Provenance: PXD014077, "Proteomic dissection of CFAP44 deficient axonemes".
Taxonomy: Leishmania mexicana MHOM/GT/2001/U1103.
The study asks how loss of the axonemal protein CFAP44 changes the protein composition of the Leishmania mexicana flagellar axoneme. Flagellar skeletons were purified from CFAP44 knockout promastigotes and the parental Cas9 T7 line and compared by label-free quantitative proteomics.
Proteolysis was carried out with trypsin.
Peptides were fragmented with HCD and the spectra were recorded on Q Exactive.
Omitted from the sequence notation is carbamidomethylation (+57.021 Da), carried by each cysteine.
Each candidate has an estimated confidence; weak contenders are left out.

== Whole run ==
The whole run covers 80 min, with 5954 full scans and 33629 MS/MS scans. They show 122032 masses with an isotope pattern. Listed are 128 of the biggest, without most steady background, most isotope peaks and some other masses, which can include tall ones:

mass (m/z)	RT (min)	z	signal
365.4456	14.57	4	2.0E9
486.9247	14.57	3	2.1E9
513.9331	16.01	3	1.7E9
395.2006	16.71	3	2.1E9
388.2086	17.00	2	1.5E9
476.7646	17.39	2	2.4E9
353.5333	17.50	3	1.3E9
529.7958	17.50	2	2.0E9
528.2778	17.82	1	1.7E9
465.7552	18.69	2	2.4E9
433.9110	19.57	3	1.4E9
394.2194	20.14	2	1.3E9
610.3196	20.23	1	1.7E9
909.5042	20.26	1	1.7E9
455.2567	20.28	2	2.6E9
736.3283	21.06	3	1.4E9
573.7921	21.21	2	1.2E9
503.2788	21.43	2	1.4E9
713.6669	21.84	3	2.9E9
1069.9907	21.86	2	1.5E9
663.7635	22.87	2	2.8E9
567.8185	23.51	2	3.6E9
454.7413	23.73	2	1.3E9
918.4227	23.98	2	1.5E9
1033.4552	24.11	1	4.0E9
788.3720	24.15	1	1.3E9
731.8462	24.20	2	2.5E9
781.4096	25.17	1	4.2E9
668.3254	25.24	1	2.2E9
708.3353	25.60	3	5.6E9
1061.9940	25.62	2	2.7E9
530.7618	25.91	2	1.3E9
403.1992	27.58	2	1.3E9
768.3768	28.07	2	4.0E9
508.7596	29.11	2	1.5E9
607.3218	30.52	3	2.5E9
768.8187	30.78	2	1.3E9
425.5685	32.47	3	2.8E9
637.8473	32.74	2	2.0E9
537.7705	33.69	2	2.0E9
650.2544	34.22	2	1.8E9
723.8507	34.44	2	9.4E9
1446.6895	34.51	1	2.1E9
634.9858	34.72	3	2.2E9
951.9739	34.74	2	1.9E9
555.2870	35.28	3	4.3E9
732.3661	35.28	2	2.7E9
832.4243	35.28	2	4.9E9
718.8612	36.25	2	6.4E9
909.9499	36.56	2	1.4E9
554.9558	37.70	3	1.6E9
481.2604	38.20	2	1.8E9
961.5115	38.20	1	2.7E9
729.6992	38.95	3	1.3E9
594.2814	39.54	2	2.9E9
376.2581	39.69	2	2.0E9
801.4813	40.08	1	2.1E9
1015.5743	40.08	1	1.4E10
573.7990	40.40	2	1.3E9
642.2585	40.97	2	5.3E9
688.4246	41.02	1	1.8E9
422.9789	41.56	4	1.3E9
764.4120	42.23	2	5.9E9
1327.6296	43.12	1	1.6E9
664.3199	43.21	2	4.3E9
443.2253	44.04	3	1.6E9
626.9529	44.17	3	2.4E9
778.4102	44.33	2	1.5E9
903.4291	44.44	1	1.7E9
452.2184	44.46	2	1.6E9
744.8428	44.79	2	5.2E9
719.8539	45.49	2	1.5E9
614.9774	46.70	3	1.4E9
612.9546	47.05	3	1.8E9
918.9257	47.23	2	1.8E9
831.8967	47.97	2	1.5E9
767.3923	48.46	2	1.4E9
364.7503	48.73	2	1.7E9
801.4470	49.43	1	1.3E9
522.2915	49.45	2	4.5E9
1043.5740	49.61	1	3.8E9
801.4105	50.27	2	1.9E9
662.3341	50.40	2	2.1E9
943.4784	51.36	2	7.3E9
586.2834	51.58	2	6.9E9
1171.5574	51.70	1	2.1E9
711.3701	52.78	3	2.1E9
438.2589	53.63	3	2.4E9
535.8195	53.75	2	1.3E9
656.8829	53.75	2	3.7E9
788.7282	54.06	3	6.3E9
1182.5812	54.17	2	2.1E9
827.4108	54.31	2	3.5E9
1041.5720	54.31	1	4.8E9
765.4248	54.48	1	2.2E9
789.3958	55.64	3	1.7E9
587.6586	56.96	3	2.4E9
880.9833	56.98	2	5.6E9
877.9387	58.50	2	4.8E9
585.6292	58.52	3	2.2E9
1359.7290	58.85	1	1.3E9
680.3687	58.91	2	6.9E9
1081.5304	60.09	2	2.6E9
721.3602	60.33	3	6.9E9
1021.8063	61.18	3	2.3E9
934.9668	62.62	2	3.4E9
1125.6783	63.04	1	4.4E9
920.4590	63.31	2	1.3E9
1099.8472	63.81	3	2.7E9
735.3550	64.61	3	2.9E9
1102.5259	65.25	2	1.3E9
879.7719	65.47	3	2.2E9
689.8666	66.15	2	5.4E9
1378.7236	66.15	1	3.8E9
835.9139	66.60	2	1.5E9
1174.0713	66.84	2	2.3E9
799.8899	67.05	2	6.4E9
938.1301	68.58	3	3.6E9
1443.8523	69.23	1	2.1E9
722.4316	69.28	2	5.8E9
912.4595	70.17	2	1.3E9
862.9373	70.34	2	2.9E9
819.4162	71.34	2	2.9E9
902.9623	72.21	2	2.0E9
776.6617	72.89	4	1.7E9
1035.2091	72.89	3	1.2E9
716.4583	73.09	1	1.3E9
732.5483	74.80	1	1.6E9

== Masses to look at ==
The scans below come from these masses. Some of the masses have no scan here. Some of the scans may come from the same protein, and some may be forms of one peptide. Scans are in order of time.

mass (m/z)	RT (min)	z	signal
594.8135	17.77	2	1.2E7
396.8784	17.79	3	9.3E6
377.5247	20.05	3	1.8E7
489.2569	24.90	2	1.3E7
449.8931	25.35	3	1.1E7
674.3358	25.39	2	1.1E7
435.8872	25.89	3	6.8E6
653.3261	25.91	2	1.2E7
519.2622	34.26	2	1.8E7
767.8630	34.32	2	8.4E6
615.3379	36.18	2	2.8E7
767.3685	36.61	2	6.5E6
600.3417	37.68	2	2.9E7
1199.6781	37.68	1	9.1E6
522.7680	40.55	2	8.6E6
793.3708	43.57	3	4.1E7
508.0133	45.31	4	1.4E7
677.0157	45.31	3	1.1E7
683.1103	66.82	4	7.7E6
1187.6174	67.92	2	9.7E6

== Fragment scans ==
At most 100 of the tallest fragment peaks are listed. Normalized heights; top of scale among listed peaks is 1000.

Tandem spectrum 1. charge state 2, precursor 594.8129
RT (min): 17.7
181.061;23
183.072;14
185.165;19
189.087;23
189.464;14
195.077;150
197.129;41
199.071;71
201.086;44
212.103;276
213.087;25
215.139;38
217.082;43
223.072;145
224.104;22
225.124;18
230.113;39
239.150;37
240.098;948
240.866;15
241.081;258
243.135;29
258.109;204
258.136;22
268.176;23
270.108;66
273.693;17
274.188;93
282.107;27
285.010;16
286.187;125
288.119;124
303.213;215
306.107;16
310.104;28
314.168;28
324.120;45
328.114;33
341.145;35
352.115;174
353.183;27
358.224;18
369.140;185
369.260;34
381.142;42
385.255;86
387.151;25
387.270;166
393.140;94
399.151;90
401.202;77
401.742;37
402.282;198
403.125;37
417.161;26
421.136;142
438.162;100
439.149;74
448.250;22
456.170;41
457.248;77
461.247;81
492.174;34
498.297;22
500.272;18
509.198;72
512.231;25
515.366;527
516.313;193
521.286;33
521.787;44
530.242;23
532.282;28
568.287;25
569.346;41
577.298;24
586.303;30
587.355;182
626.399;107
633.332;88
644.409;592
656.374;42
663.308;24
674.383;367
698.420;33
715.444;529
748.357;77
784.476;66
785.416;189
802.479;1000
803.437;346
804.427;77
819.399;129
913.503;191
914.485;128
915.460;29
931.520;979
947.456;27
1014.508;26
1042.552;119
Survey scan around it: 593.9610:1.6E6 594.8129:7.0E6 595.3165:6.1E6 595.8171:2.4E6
Matched peaks:
m/z 189.09: int. ES-CO
m/z 199.07: int. ES-H2O
m/z 201.09: int. AE
m/z 217.08: int. ES
m/z 230.11: a2
m/z 240.10: b2-H2O
m/z 241.08: b2-NH3
m/z 258.11: b2
m/z 270.11: int. ESA-H2O
m/z 286.19: y2-NH3
m/z 288.12: int. ESA
m/z 303.21: y2
m/z 314.17: int. AEL
m/z 358.22: y6++
m/z 369.14: b3-H2O
m/z 369.26: int. LVR
m/z 385.26: y3-NH3
m/z 387.15: b3
m/z 401.20: int. SAEL
m/z 401.74: y7++
m/z 402.28: y3
m/z 417.16: int. ESAE
m/z 456.17: b4-H2O
m/z 515.37: y4
m/z 521.29: y9-H2O++
m/z 586.30: prec-NH3++
m/z 626.40: y5-H2O
m/z 644.41: y5
m/z 698.42: y6-NH3
m/z 715.44: y6
m/z 802.48: y7
m/z 913.50: y8-H2O
m/z 914.49: y8-NH3
m/z 931.52: y8
m/z 1042.55: y9-NH3
Putative IDs:
1. EQESAELVRK (prob. 0.99)
From: Dynein heavy chain (LMXM_26_1020, E9AY81)
Further peaks fit a co-eluting peptide: ELQADTASAQR (2+, m/z 595.29): b2 243.14, y4 461.25, y5 532.28, y6 633.33, y7 748.36, y8 819.40, y9 947.46

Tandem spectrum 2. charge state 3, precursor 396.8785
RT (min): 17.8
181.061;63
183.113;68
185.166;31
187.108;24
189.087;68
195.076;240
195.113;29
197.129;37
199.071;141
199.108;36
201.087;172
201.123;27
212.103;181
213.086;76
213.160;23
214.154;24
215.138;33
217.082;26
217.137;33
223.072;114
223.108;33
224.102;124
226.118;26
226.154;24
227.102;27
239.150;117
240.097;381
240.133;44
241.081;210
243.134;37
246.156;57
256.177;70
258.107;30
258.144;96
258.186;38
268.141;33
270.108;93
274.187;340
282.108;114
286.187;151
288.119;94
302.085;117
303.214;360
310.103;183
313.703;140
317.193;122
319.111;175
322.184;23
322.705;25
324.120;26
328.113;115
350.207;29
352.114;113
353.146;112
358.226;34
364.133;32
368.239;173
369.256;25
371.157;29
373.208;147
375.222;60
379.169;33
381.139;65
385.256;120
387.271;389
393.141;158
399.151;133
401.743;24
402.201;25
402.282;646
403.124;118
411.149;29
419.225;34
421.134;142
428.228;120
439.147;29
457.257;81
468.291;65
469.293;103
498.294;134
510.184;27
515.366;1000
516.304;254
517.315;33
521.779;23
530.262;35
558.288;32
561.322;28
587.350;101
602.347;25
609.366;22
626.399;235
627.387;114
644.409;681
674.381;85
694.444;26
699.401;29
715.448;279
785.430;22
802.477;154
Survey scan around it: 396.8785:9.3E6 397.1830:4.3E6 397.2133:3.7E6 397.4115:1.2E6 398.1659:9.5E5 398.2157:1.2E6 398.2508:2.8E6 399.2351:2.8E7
The same neutral mass as scan 1, in a different charge state and at about the same time. The peaks in common include scan 1's y2, y3, y4, y5, y6, y6++, y7 and y7++.
Matched peaks:
m/z 185.17: int. LV-CO
m/z 189.09: int. ES-CO
m/z 199.07: int. ES-H2O
m/z 201.09: int. AE
m/z 213.16: int. LV
m/z 215.14: int. EL-CO
m/z 217.08: int. ES
m/z 240.10: b2-H2O
m/z 241.08: b2-NH3
m/z 243.13: int. EL
m/z 256.18: int. VR
m/z 258.11: b2
m/z 258.19: y4++
m/z 270.11: int. ESA-H2O
m/z 286.19: y2-NH3
m/z 288.12: int. ESA
m/z 303.21: y2
m/z 313.70: y5-H2O++
m/z 322.71: y5++
m/z 358.23: y6++
m/z 385.26: y3-NH3
m/z 401.74: y7++
m/z 402.28: y3
m/z 457.26: y8-H2O++
m/z 515.37: y4
m/z 521.78: y9-NH3++
m/z 626.40: y5-H2O
m/z 627.39: y5-NH3
m/z 644.41: y5
m/z 715.45: y6
m/z 802.48: y7
Putative IDs:
1. EQESAELVRK (prob. 0.99)
From: Dynein heavy chain (LMXM_26_1020, E9AY81)

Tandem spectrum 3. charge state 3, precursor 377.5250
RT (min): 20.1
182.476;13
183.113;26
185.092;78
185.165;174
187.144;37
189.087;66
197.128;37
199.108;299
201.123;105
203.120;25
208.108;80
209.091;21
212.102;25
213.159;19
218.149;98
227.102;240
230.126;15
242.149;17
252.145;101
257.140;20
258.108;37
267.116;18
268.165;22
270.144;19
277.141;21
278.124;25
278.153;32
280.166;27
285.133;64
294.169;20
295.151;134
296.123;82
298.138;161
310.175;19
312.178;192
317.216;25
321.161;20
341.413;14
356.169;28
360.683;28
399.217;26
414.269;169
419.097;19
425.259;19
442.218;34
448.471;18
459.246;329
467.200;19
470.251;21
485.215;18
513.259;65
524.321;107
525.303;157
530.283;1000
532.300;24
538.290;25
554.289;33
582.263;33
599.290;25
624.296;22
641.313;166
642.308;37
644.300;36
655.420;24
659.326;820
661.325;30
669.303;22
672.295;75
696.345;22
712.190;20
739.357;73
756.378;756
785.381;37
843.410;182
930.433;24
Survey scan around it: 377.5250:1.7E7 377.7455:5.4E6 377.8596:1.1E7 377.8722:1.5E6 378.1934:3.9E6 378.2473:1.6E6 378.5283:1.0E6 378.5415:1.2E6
Matched peaks:
m/z 183.11: b2-H2O
m/z 185.09: int. SP
m/z 189.09: int. TS
m/z 199.11: int. PE-CO
m/z 201.12: b2
m/z 209.09: int. PE-H2O
m/z 227.10: int. PE
m/z 230.13: y3++
m/z 257.14: int. FH-CO
m/z 270.14: b3-H2O
m/z 285.13: int. FH
m/z 294.17: y2-H2O
m/z 295.15: y2-NH3
m/z 298.14: int. PEA
m/z 312.18: y2
m/z 321.16: y5-H2O++
m/z 356.17: int. AFH
m/z 442.22: y3-NH3
m/z 459.25: y3
m/z 485.22: int. EAFH
m/z 513.26: y4-NH3
m/z 530.28: y4
m/z 582.26: int. PEAFH
m/z 641.31: y5-H2O
m/z 659.33: y5
m/z 739.36: y6-NH3
m/z 756.38: y6
m/z 843.41: y7
m/z 930.43: y8
Putative IDs:
1. VTSSPEAFHR (prob. 0.99)
From: Dynein heavy chain (LMXM_26_1020, E9AY81)

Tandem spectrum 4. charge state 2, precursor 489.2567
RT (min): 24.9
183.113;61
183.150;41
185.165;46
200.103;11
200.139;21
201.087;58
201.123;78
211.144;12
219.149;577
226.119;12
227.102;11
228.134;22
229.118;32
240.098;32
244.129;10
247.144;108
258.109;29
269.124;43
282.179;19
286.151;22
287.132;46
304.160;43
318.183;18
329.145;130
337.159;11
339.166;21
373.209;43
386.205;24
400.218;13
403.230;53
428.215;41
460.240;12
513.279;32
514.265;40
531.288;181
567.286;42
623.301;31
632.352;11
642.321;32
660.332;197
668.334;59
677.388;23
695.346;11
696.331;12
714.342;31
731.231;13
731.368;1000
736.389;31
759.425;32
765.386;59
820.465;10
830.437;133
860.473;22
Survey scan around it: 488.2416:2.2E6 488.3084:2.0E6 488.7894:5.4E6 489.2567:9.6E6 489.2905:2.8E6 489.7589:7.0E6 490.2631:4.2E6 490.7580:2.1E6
Matched peaks:
m/z 200.14: int. QV-CO
m/z 201.09: int. AE
m/z 201.12: int. VE-CO
m/z 219.15: a2
m/z 228.13: int. QV
m/z 229.12: int. VE
m/z 240.10: int. EQ-H2O
m/z 247.14: b2
m/z 258.11: int. EQ
m/z 286.15: y2-H2O
m/z 287.13: y2-NH3
m/z 304.16: y2
m/z 318.18: b3
m/z 329.15: int. AEQ
m/z 386.21: y3-NH3
m/z 403.23: y3
m/z 428.22: int. VAEQ
m/z 513.28: y4-H2O
m/z 514.27: y4-NH3
m/z 531.29: y4
m/z 642.32: y5-H2O
m/z 660.33: y5
m/z 714.34: y6-NH3
m/z 731.37: y6
m/z 830.44: y7
Putative IDs:
1. FVAEQVER (prob. 0.99)
From: Dynein heavy chain (LMXM_26_1020, E9AY81)

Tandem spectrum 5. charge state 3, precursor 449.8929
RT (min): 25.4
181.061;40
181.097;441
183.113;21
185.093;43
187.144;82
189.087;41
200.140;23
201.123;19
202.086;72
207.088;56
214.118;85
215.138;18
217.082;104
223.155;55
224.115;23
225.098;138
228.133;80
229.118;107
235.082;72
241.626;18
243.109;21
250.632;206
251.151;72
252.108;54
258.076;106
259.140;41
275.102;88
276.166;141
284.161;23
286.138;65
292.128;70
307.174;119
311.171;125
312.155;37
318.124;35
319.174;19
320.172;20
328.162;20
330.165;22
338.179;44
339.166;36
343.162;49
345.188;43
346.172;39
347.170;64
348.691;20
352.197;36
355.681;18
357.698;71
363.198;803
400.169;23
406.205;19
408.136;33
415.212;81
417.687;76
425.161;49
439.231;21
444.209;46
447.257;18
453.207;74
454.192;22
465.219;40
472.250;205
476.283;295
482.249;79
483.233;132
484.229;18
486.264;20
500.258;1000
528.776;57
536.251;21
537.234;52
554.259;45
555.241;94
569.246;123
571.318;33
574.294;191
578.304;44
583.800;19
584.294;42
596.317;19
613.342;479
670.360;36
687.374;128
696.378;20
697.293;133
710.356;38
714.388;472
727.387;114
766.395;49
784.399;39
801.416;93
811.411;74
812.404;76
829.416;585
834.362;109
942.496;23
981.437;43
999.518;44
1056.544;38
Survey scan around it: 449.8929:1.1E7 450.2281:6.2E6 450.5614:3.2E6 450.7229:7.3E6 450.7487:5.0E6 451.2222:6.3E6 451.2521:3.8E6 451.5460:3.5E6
Matched peaks:
m/z 187.14: int. TL-CO
m/z 189.09: int. ST
m/z 201.12: int. LD-CO
m/z 207.09: int. HS-H2O
m/z 215.14: int. TL
m/z 217.08: int. DT
m/z 223.16: int. LH-CO
m/z 225.10: int. HS
m/z 228.13: int. GGL
m/z 229.12: int. LD
m/z 241.63: y4-H2O++
m/z 243.11: int. QGG
m/z 250.63: y4++
m/z 251.15: int. LH
m/z 259.14: y2-NH3
m/z 275.10: b2-NH3
m/z 276.17: y2
m/z 286.14: int. GLD
m/z 292.13: b2
m/z 307.17: y5++
m/z 312.16: int. LDT-H2O
m/z 320.17: int. LHS-H2O
m/z 330.17: int. LDT
m/z 338.18: int. LHS
m/z 343.16: int. GGLD
m/z 345.19: y3-H2O
m/z 346.17: y3-NH3
m/z 348.69: y6-H2O++
m/z 352.20: int. TLH
m/z 357.70: y6++
m/z 363.20: y3
m/z 406.21: y7-H2O++
m/z 415.21: y7++
m/z 439.23: int. TLHS
m/z 482.25: y4-H2O
m/z 483.23: y4-NH3
m/z 500.26: y4
m/z 528.78: y10++
m/z 583.80: y11-H2O++
m/z 584.29: y11-NH3++
m/z 596.32: y5-NH3
m/z 613.34: y5
m/z 696.38: y6-H2O
m/z 714.39: y6
m/z 811.41: y7-H2O
m/z 829.42: y7
m/z 942.50: y8
m/z 999.52: y9
m/z 1056.54: y10
Putative IDs:
1. YQGGLDTLHSTR (prob. 0.99)
From: Dynein heavy chain (LMXM_26_1020, E9AY81)

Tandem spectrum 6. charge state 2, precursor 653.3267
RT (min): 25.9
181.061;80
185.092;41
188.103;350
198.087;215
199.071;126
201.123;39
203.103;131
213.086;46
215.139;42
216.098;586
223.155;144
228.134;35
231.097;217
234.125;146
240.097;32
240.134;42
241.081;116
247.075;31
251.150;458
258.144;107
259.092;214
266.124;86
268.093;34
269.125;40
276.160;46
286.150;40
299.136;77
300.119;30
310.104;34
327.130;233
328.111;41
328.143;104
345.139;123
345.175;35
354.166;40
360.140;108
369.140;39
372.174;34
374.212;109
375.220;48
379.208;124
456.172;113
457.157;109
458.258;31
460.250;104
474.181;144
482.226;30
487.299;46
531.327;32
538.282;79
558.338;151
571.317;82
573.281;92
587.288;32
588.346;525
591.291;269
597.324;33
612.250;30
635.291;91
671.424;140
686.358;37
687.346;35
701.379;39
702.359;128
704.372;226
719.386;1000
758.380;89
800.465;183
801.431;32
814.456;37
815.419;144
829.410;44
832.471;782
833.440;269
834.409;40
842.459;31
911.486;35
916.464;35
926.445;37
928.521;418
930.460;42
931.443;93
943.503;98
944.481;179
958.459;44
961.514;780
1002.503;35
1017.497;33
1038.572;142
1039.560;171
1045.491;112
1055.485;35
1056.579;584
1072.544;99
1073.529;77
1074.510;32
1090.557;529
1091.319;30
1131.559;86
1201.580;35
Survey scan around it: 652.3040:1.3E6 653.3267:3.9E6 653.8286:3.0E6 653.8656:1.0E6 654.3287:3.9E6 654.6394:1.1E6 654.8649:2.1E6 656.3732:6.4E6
Matched peaks:
m/z 188.10: a2
m/z 198.09: b2-H2O
m/z 199.07: b2-NH3
m/z 203.10: int. TE-CO
m/z 213.09: int. TE-H2O
m/z 216.10: b2
m/z 231.10: int. TE
m/z 241.08: int. EE-H2O
m/z 258.14: y2-H2O
m/z 259.09: int. EE
m/z 276.16: y2
m/z 327.13: b3-H2O
m/z 328.11: b3-NH3
m/z 345.14: b3
m/z 354.17: int. EEI-H2O
m/z 360.14: int. TEE
m/z 372.17: int. EEI
m/z 375.22: y3
m/z 456.17: b4-H2O
m/z 457.16: b4-NH3
m/z 474.18: b4
m/z 531.33: y4
m/z 571.32: y5-NH3
m/z 588.35: y5
m/z 701.38: y6-H2O
m/z 702.36: y6-NH3
m/z 719.39: y6
m/z 814.46: y7-H2O
m/z 832.47: y7
m/z 931.44: b8
m/z 943.50: y8-H2O
m/z 944.48: y8-NH3
m/z 961.51: y8
m/z 1072.54: y9-H2O
m/z 1073.53: y9-NH3
m/z 1090.56: y9
Putative IDs:
1. NTEEIMGRVEK (prob. 0.99)
From: Dynein heavy chain (LMXM_26_1020, E9AY81)

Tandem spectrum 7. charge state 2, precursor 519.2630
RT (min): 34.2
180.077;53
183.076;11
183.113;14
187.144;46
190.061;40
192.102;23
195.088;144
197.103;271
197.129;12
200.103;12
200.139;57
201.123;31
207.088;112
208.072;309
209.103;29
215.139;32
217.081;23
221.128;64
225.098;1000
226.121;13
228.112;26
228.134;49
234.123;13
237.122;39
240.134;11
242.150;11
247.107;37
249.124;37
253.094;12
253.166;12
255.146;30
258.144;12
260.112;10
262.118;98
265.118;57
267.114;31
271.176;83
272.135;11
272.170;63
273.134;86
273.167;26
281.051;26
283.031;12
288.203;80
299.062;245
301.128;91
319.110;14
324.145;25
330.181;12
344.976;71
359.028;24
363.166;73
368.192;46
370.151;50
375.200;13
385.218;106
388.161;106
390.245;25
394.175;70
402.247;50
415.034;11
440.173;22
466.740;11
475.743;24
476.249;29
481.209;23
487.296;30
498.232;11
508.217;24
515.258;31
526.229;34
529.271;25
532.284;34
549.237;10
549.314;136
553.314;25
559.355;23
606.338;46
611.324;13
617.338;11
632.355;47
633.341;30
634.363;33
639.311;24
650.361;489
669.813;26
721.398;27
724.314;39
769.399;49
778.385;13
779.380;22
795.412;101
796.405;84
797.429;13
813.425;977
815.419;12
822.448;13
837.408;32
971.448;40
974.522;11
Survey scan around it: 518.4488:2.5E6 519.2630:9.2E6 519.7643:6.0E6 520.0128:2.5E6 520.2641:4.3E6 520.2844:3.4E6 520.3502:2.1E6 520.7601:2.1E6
Matched peaks:
m/z 197.10: a2
m/z 200.14: int. NL-CO
m/z 207.09: b2-H2O
m/z 221.13: int. TF-CO
m/z 225.10: b2
m/z 228.13: int. NL
m/z 234.12: int. FN-CO
m/z 237.12: int. YT-CO
m/z 247.11: int. YT-H2O
m/z 249.12: int. TF
m/z 262.12: int. FN
m/z 265.12: int. YT
m/z 271.18: y2-NH3
m/z 273.13: int. HY-CO
m/z 288.20: y2
m/z 301.13: int. HY
m/z 363.17: int. TFN
m/z 370.15: b3-H2O
m/z 375.20: int. FNL
m/z 385.22: y3-NH3
m/z 388.16: b3
m/z 402.25: y3
m/z 466.74: y7-H2O++
m/z 475.74: y7++
m/z 476.25: int. TFNL
m/z 526.23: int. YTFN
m/z 532.28: y4-NH3
m/z 549.31: y4
m/z 632.36: y5-H2O
m/z 633.34: y5-NH3
m/z 650.36: y5
m/z 795.41: y6-H2O
m/z 796.41: y6-NH3
m/z 813.43: y6
Putative IDs:
1. SHYTFNLR (prob. 0.99)
From: Dynein heavy chain (LMXM_26_1020, E9AY81)

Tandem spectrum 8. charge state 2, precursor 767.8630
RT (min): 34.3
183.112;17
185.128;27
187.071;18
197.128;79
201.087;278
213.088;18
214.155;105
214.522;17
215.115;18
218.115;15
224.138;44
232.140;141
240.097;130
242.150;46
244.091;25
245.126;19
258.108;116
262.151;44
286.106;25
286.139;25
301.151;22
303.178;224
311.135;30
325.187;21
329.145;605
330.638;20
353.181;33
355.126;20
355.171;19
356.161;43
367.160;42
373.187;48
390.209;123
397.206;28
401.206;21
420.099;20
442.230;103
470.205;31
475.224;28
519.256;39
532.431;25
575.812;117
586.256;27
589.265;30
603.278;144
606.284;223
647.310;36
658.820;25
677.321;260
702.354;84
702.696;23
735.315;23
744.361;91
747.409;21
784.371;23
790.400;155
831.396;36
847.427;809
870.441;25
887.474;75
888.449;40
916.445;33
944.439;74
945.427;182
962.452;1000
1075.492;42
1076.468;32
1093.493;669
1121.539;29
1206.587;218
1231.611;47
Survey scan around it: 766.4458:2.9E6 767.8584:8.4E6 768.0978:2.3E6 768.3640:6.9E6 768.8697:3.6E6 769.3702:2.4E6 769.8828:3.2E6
Matched peaks:
m/z 185.13: int. LA
m/z 201.09: b2
m/z 214.16: int. QL-CO
m/z 240.10: int. EQ-H2O
m/z 242.15: int. QL
m/z 245.13: y2-NH3
m/z 258.11: int. EQ
m/z 262.15: y2
m/z 286.14: int. N[Deamidated]GL
m/z 301.15: a3
m/z 311.14: b3-H2O
m/z 329.15: b3
m/z 373.19: y3-NH3
m/z 390.21: y3
m/z 401.21: int. LASE
m/z 442.23: b4
m/z 519.26: y4
m/z 606.28: y5
m/z 658.82: y12-H2O++
m/z 677.32: y6
m/z 790.40: y7
m/z 847.43: y8
m/z 944.44: y9-H2O
m/z 945.43: y9-NH3
m/z 962.45: y9
m/z 1075.49: y10-H2O
m/z 1076.47: y10-NH3
m/z 1093.49: y10
m/z 1206.59: y11
Putative IDs:
1. AEQLMN[Deamidated]GLASEQSR (prob. 0.99)
From: Dynein heavy chain (LMXM_26_1020, E9AY81)

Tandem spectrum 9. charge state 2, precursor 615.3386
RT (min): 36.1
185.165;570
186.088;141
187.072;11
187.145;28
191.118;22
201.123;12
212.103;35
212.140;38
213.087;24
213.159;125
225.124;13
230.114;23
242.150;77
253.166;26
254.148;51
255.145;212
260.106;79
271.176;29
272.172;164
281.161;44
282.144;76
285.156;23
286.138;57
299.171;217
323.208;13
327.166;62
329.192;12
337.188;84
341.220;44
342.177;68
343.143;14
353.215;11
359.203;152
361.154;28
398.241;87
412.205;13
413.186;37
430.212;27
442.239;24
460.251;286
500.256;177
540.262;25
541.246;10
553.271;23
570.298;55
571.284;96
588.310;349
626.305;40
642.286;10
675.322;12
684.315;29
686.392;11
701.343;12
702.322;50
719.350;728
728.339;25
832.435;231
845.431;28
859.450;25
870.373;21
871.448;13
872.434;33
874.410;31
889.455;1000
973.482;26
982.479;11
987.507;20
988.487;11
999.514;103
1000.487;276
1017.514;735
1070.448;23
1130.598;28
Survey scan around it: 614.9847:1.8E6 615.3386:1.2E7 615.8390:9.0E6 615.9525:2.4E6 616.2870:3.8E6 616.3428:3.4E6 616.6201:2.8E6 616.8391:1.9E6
Matched peaks:
m/z 185.17: a2
m/z 186.09: int. QG
m/z 212.10: int. QT-H2O
m/z 213.16: b2
m/z 230.11: int. QT
m/z 242.15: int. IQ
m/z 255.15: y2-NH3
m/z 260.11: int. MQ
m/z 272.17: y2
m/z 286.14: int. TSP
m/z 299.17: int. IQG
m/z 323.21: b3-H2O
m/z 341.22: b3
m/z 342.18: y3-NH3
m/z 343.14: int. MQT-H2O
m/z 359.20: y3
m/z 361.15: int. MQT
m/z 398.24: b4
m/z 430.21: int. QGIM
m/z 442.24: y4-H2O
m/z 460.25: y4
m/z 500.26: y9-H2O++
m/z 570.30: y5-H2O
m/z 571.28: y5-NH3
m/z 588.31: y5
m/z 701.34: y6-H2O
m/z 702.32: y6-NH3
m/z 719.35: y6
m/z 832.44: y7
m/z 871.45: y8-H2O
m/z 872.43: y8-NH3
m/z 889.46: y8
m/z 1000.49: y9-NH3
m/z 1017.51: y9
m/z 1130.60: y10
Putative IDs:
1. VIQGIMQTSPR (prob. 0.99)
From: Dynein heavy chain (LMXM_26_1020, E9AY81)

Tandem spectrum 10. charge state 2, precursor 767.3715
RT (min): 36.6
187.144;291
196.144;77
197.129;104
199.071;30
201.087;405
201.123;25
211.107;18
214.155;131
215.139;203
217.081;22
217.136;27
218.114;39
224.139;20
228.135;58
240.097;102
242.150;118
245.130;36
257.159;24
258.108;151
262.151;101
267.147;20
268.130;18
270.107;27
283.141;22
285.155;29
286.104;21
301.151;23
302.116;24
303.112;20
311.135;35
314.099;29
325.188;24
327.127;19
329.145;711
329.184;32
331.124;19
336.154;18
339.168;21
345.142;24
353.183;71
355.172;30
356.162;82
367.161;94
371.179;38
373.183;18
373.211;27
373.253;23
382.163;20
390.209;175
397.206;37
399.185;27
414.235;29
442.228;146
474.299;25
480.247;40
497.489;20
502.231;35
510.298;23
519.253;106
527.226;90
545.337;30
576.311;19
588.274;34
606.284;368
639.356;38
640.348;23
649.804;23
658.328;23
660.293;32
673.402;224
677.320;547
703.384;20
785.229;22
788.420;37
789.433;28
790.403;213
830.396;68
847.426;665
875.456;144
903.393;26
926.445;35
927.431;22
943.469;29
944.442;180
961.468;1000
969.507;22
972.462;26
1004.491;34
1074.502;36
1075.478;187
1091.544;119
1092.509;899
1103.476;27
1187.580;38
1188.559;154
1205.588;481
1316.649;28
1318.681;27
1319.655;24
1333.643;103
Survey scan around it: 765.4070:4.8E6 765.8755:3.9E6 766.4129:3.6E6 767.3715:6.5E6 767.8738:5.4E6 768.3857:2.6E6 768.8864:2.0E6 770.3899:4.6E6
Compared with scan 8, the neutral mass is about 0.98 Da lighter. The peaks in common include that scan's b4, y2, y3, y4, y5, y6, y7 and y8. Moved by the same mass: scan 8's y9 to 961.47, y10 to 1092.51, y11 to 1205.59.
Matched peaks:
m/z 199.07: int. SE-H2O
m/z 201.09: b2
m/z 214.16: int. QL-CO
m/z 217.08: int. SE
m/z 217.14: int. LM-CO
m/z 240.10: int. EQ-H2O
m/z 242.15: int. QL
m/z 245.13: int. LM
m/z 258.11: int. EQ
m/z 262.15: y2
m/z 285.16: int. NGL
m/z 301.15: a3
m/z 303.11: int. MNG
m/z 311.14: b3-H2O
m/z 327.13: int. SEQ-H2O
m/z 329.15: b3
m/z 329.18: int. GLAS
m/z 345.14: int. SEQ
m/z 373.18: y3-NH3
m/z 390.21: y3
m/z 414.24: a4
m/z 442.23: b4
m/z 502.23: int. EQLM
m/z 519.25: y4
m/z 588.27: y5-H2O
m/z 606.28: y5
m/z 658.33: y12-H2O++
m/z 660.29: y6-NH3
m/z 677.32: y6
m/z 790.40: y7
m/z 830.40: y8-NH3
m/z 847.43: y8
m/z 944.44: y9-NH3
m/z 961.47: y9
m/z 1074.50: y10-H2O
m/z 1075.48: y10-NH3
m/z 1092.51: y10
m/z 1187.58: y11-H2O
m/z 1188.56: y11-NH3
m/z 1205.59: y11
m/z 1333.64: y12
Putative IDs:
1. AEQLMNGLASEQSR (prob. 0.99)
From: Dynein heavy chain (LMXM_26_1020, E9AY81)
Further peaks fit a co-eluting peptide: TLINSESDGAATVVR (2+, m/z 766.90): b2 215.14, y3 373.25, y4 474.30, y5 545.34, y7 673.40, y8 788.42, y9 875.46

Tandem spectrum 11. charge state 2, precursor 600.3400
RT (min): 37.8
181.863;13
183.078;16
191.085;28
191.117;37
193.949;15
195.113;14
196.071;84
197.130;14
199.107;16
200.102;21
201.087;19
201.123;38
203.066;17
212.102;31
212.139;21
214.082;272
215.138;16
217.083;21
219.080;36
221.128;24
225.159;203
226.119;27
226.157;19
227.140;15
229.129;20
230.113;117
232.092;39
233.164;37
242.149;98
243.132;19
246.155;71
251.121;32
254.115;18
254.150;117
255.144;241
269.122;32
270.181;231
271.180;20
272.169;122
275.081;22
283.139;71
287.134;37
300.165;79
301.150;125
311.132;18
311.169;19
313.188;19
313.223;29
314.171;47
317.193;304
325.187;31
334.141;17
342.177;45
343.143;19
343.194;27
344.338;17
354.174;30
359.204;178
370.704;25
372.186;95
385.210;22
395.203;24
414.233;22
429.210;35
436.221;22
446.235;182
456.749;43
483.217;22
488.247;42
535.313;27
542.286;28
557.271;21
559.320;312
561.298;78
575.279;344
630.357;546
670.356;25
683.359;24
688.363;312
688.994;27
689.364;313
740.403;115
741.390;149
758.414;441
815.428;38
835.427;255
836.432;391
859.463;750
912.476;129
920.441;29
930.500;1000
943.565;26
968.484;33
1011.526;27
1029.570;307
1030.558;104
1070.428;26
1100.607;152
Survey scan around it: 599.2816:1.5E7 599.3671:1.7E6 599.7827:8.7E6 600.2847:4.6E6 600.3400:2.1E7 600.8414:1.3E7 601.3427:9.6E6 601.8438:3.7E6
Matched peaks:
m/z 183.08: int. EA-H2O
m/z 200.10: int. QA
m/z 201.09: int. EA
m/z 212.10: int. TQ-H2O
m/z 215.14: int. LE-CO
m/z 229.13: y2-NH3
m/z 230.11: int. TQ
m/z 242.15: int. AVA
m/z 243.13: int. LE
m/z 246.16: y2
m/z 270.18: b3
m/z 283.14: int. ATQ-H2O
m/z 300.17: y3-NH3
m/z 301.15: int. ATQ
m/z 313.19: int. QAL
m/z 314.17: int. ALE
m/z 317.19: y3
m/z 370.70: y7-H2O++
m/z 372.19: int. ATQA
m/z 385.21: int. ALEA
m/z 414.23: int. TQAL
m/z 429.21: y4-NH3
m/z 446.24: y4
m/z 456.75: y9-H2O++
m/z 559.32: y5
m/z 630.36: y6
m/z 740.40: y7-H2O
m/z 741.39: y7-NH3
m/z 758.41: y7
m/z 859.46: y8
m/z 930.50: y9
m/z 1029.57: y10
m/z 1100.61: y11
Putative IDs:
1. VAVATQALEAAR (prob. 0.99)
From: Dynein heavy chain (LMXM_26_1020, E9AY81)

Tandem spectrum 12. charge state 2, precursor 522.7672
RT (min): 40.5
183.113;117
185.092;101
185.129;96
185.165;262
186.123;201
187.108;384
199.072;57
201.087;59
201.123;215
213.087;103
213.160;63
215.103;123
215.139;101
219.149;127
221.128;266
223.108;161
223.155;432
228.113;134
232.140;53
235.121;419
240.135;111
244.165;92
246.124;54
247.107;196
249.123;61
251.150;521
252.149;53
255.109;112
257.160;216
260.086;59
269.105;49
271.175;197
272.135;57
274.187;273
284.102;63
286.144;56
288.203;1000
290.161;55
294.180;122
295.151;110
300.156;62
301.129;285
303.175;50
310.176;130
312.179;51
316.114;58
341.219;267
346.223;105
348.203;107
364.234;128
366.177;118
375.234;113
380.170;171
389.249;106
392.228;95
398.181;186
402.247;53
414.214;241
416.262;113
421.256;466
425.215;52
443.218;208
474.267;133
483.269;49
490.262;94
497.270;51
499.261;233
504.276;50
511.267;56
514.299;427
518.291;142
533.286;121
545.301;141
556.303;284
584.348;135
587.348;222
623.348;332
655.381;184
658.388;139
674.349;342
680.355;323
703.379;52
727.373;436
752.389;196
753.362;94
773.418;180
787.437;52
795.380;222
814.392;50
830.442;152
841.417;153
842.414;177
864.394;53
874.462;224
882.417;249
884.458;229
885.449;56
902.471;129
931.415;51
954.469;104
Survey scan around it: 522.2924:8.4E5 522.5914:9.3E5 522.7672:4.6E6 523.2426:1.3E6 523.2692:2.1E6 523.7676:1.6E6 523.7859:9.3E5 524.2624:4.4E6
Matched peaks:
m/z 271.18: y2-NH3
m/z 288.20: y2
m/z 294.18: y5++
m/z 443.22: y8-NH3++
m/z 474.27: y4
m/z 587.35: y5
m/z 658.39: y6
m/z 773.42: y7
m/z 884.46: y8-H2O
m/z 902.47: y8
Putative IDs:
1. AAEDALADLR (prob. 0.80)
From: Dynein heavy chain (LMXM_26_1020, E9AY81), if the peptide is right
Further peaks fit a co-eluting peptide: YSDFMQVR (2+, m/z 523.24): y2 274.19, y3 402.25, y4 533.29, y5 680.36, y6 795.38, y7 882.42

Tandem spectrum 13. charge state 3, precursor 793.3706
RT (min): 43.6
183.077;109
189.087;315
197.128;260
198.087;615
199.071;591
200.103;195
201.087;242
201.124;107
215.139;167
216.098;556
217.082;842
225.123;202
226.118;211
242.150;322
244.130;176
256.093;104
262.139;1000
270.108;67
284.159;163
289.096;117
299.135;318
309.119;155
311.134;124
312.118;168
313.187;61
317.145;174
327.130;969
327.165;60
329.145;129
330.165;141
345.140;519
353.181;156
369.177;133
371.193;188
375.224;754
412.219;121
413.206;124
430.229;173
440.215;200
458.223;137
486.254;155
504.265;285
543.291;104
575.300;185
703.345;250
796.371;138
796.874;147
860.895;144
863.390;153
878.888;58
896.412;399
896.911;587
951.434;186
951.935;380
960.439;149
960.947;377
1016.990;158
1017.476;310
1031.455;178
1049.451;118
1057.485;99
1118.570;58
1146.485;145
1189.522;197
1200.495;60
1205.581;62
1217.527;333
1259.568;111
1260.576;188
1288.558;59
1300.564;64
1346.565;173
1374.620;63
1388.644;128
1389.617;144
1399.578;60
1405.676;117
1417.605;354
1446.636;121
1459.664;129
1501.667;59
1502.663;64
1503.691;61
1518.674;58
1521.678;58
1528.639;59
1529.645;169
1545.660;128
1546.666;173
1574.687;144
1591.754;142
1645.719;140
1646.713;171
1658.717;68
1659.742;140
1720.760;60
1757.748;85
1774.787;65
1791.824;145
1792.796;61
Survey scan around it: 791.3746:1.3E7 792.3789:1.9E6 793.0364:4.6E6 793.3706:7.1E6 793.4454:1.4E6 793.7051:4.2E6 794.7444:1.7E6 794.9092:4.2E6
Matched peaks:
m/z 183.08: int. AE-H2O
m/z 189.09: int. SE-CO
m/z 198.09: b3-H2O
m/z 199.07: int. SE-H2O
m/z 200.10: int. QA
m/z 201.09: int. AE
m/z 201.12: int. SI
m/z 216.10: b3
m/z 217.08: int. SE
m/z 242.15: int. IQ
m/z 244.13: y2-H2O
m/z 262.14: y2
m/z 289.10: int. CQ
m/z 311.13: int. QAE-H2O
m/z 313.19: int. IQA
m/z 317.15: a4
m/z 327.13: b4-H2O
m/z 329.15: int. QAE
m/z 330.17: int. SEI
m/z 345.14: b4
m/z 353.18: int. EIQ-H2O
m/z 371.19: int. EIQ
m/z 375.22: y3
m/z 430.23: a5
m/z 440.22: b5-H2O
m/z 458.22: b5
m/z 486.25: y4-H2O
m/z 504.27: y4
m/z 575.30: y5
m/z 703.35: y12++
m/z 796.37: y14++
m/z 796.87: y14++ isotope
m/z 860.90: y15++
m/z 863.39: y7
m/z 896.41: y16++
m/z 896.91: y16++ isotope
m/z 951.43: y17-H2O++
m/z 951.94: y17-NH3++
m/z 960.44: y17++
m/z 960.95: y17++ isotope
m/z 1016.99: y18++
m/z 1031.46: y9-H2O
m/z 1049.45: y9
m/z 1388.64: y12-NH3
m/z 1405.68: y12
m/z 1503.69: y13-NH3
m/z 1591.75: y14
m/z 1720.76: y15
m/z 1774.79: y16-NH3
m/z 1791.82: y16
Putative IDs:
1. GASEIQAEADSIRGECQAELDK picked at isotope +1 (prob. 0.98)
From: Dynein heavy chain (LMXM_26_1020, E9AY81)

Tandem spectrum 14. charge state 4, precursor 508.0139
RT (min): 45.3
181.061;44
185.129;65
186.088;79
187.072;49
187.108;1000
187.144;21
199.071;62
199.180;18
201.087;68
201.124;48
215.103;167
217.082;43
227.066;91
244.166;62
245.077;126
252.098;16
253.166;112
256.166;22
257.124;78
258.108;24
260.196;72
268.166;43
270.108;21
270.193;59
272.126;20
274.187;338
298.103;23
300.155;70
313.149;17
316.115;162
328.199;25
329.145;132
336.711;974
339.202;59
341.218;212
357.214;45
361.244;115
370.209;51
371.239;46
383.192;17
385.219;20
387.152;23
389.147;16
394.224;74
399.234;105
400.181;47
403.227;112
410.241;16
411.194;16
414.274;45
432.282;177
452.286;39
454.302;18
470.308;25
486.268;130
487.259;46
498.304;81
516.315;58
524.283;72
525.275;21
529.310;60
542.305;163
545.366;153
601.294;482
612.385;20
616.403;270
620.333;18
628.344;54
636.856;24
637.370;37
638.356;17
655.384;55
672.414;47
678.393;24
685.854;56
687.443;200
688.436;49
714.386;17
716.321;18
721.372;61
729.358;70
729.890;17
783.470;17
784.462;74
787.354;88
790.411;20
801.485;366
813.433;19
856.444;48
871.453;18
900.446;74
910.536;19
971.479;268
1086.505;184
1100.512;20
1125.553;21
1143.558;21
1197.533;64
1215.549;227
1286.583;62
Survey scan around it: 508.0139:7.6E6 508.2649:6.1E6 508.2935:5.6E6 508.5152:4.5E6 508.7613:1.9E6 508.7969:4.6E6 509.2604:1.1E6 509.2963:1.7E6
Matched peaks:
m/z 256.17: int. ALA
m/z 272.13: b3
m/z 274.19: y2
m/z 298.10: int. AED-H2O
m/z 300.16: int. DAL
m/z 316.12: int. AED
m/z 328.20: y5-NH3++
m/z 336.71: y5++
m/z 371.24: int. LRT
m/z 385.22: y3-H2O
m/z 387.15: b4
m/z 394.22: y6++
m/z 399.23: int. IRE
m/z 403.23: y3
m/z 486.27: int. DLRT
m/z 498.30: int. IREV
m/z 542.31: y4-NH3
m/z 628.34: y10-NH3++
m/z 636.86: y10++
m/z 655.38: y5-NH3
m/z 672.41: y5
m/z 685.85: y11-NH3++
m/z 721.37: y12-NH3++
m/z 729.89: y12++
m/z 813.43: y14-NH3++
Putative IDs:
1. AAEDALADLRTDDIREVR (prob. 0.90)
From: Dynein heavy chain (LMXM_26_1020, E9AY81)

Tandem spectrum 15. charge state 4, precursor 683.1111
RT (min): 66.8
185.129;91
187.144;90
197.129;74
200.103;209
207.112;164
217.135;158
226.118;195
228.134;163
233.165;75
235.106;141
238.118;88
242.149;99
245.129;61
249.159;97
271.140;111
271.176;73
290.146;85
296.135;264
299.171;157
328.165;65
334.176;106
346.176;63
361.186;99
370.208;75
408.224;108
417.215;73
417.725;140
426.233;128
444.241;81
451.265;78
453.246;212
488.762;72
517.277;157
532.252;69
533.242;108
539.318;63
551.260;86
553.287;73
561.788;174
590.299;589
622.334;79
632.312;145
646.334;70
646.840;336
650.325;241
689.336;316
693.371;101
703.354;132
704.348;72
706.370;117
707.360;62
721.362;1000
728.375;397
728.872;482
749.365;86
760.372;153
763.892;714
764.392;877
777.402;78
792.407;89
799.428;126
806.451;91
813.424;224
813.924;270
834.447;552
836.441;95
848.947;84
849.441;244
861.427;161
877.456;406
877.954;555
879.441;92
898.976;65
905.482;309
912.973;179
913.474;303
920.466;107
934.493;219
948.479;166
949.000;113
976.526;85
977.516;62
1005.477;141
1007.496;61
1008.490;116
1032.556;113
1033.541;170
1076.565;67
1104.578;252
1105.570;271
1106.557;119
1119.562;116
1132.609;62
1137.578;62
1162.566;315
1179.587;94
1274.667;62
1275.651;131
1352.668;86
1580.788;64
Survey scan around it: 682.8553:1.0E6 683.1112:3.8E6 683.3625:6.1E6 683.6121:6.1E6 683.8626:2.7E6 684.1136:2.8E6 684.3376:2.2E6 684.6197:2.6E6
Matched peaks:
m/z 185.13: int. AL
m/z 200.10: int. AAG
m/z 207.11: int. AY-CO
m/z 217.14: int. PF-CO
m/z 228.13: int. GAV
m/z 235.11: int. AY
m/z 242.15: int. AVA
m/z 245.13: int. PF
m/z 271.14: int. AAGA
m/z 290.15: y2
m/z 296.14: b3
m/z 299.17: int. AGAV
m/z 328.17: int. PFT-H2O
m/z 334.18: int. VAY
m/z 346.18: int. PFT
m/z 361.19: b8++
m/z 417.22: int. PFTA
m/z 417.73: b9++
m/z 426.23: int. PGTVA
m/z 444.24: b10-H2O++
m/z 453.25: b10++
m/z 488.76: b11++
m/z 517.28: b12++
m/z 532.25: int. PYRD
m/z 533.24: b6-H2O
m/z 539.32: int. PGTVAL
m/z 551.26: b6
m/z 561.79: y9++
m/z 590.30: y10++
m/z 622.33: a7
m/z 632.31: b7-H2O
m/z 646.84: y11++
m/z 650.33: b7
m/z 689.34: y5-NH3
m/z 693.37: a8
m/z 703.35: b8-H2O
m/z 706.37: y5
m/z 721.36: b8
m/z 728.38: y12++
m/z 728.87: y12++ isotope
m/z 760.37: y6-NH3
m/z 763.89: y13++
m/z 764.39: y13++ isotope
m/z 777.40: y6
m/z 806.45: a9
m/z 813.42: y14++
m/z 813.92: y14++ isotope
m/z 834.45: b9
m/z 848.95: y15++
m/z 861.43: y7-NH3
m/z 877.46: y16++
m/z 877.95: y16++ isotope
m/z 905.48: b10
m/z 912.97: y17++
m/z 913.47: y17++ isotope
m/z 976.53: b11
m/z 1007.50: y8-H2O
m/z 1008.49: y8-NH3
m/z 1033.54: b12
m/z 1104.58: b13
m/z 1162.57: y10-NH3
m/z 1179.59: y10
m/z 1275.65: y11-NH3
Putative IDs:
1. TGHPGTVALAAGAVAYLGPFTAPYRDR (prob. 0.99)
From: Dynein heavy chain (LMXM_26_1020, E9AY81)

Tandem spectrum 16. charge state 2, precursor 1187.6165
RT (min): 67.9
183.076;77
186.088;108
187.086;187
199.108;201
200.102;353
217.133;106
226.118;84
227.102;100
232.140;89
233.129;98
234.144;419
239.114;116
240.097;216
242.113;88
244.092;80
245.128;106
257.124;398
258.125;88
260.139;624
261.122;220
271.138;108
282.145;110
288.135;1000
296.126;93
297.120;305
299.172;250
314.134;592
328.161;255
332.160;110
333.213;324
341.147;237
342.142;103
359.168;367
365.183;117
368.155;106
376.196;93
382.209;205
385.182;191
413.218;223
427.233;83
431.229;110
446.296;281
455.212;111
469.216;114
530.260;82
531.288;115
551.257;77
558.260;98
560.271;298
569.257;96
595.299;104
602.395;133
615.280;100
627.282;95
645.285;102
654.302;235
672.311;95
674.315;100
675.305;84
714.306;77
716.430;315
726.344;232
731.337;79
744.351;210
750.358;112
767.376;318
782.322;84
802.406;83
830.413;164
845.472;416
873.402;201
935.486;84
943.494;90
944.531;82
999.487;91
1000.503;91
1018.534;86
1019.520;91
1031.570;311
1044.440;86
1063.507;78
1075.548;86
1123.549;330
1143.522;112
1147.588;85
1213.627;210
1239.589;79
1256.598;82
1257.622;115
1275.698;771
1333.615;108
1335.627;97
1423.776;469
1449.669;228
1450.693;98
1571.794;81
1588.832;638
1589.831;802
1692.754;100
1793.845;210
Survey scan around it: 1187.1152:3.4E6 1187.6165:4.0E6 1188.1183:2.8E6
Matched peaks:
m/z 234.14: y2
m/z 260.14: a2
m/z 271.14: int. NGV
m/z 288.14: b2
m/z 296.13: int. PTD-H2O
m/z 299.17: int. QGL
m/z 314.13: int. PTD
m/z 328.16: int. AQQ
m/z 332.16: int. PFS
m/z 333.21: y3
m/z 359.17: b3
m/z 385.18: int. AQQG
m/z 427.23: int. QQGL
m/z 431.23: int. PFSV
m/z 446.30: y4
m/z 469.22: b4-H2O
m/z 560.27: int. PFSVE
m/z 602.40: y6
m/z 615.28: b5
m/z 645.29: int. PTDPFS
m/z 654.30: b6-H2O
m/z 672.31: b6
m/z 674.32: int. PFSVEN
m/z 716.43: y7
m/z 767.38: b7-H2O
m/z 845.47: y8
m/z 935.49: y18-NH3++
m/z 944.53: y9
m/z 1031.57: y10
m/z 1275.70: y12
m/z 1571.79: y15-NH3
m/z 1588.83: y15
m/z 1589.83: y15 isotope
Putative IDs:
1. TWAQQGLPTDPFSVENGVIVSK picked at isotope +1 (prob. 0.99)
From: Dynein heavy chain (LMXM_26_1020, E9AY81)

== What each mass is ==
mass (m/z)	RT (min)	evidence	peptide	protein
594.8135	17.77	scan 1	EQESAELVRK	Dynein heavy chain (E9AY81)
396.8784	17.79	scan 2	EQESAELVRK	Dynein heavy chain (E9AY81)
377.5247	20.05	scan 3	VTSSPEAFHR	Dynein heavy chain (E9AY81)
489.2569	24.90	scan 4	FVAEQVER	Dynein heavy chain (E9AY81)
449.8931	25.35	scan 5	YQGGLDTLHSTR	Dynein heavy chain (E9AY81)
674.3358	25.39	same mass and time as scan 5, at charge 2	YQGGLDTLHSTR	Dynein heavy chain (E9AY81)
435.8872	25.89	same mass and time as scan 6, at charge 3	NTEEIMGRVEK	Dynein heavy chain (E9AY81)
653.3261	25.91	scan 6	NTEEIMGRVEK	Dynein heavy chain (E9AY81)
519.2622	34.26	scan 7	SHYTFNLR	Dynein heavy chain (E9AY81)
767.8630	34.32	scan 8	AEQLMN[Deamidated]GLASEQSR	Dynein heavy chain (E9AY81)
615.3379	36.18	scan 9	VIQGIMQTSPR	Dynein heavy chain (E9AY81)
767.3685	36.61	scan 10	AEQLMNGLASEQSR	Dynein heavy chain (E9AY81)
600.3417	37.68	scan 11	VAVATQALEAAR	Dynein heavy chain (E9AY81)
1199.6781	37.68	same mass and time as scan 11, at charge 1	VAVATQALEAAR	Dynein heavy chain (E9AY81)
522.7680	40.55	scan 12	AAEDALADLR (uncertain)	Dynein heavy chain (E9AY81), if the peptide is right
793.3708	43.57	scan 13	GASEIQAEADSIRGECQAELDK picked at isotope +1	Dynein heavy chain (E9AY81)
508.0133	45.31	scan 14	AAEDALADLRTDDIREVR	Dynein heavy chain (E9AY81)
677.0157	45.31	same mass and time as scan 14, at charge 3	AAEDALADLRTDDIREVR	Dynein heavy chain (E9AY81)
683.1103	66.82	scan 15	TGHPGTVALAAGAVAYLGPFTAPYRDR	Dynein heavy chain (E9AY81)
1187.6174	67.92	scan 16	TWAQQGLPTDPFSVENGVIVSK picked at isotope +1	Dynein heavy chain (E9AY81)

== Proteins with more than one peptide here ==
- Scans 1, 2, 3, 4, 5, 6, 7, 8, 9, 10, 11, 13, 14, 15 and 16: 13 peptides of Dynein heavy chain (LMXM_26_1020, E9AY81). These scans cover residues 2217-2224, 2229-2249, 2602-2621, 2644-2664, 2672-2693, 2700-2717, 2831-2842, 2883-2896, 2909-2935 and 2969-2990 of its 4045 residues. Scan 12 may belong here too.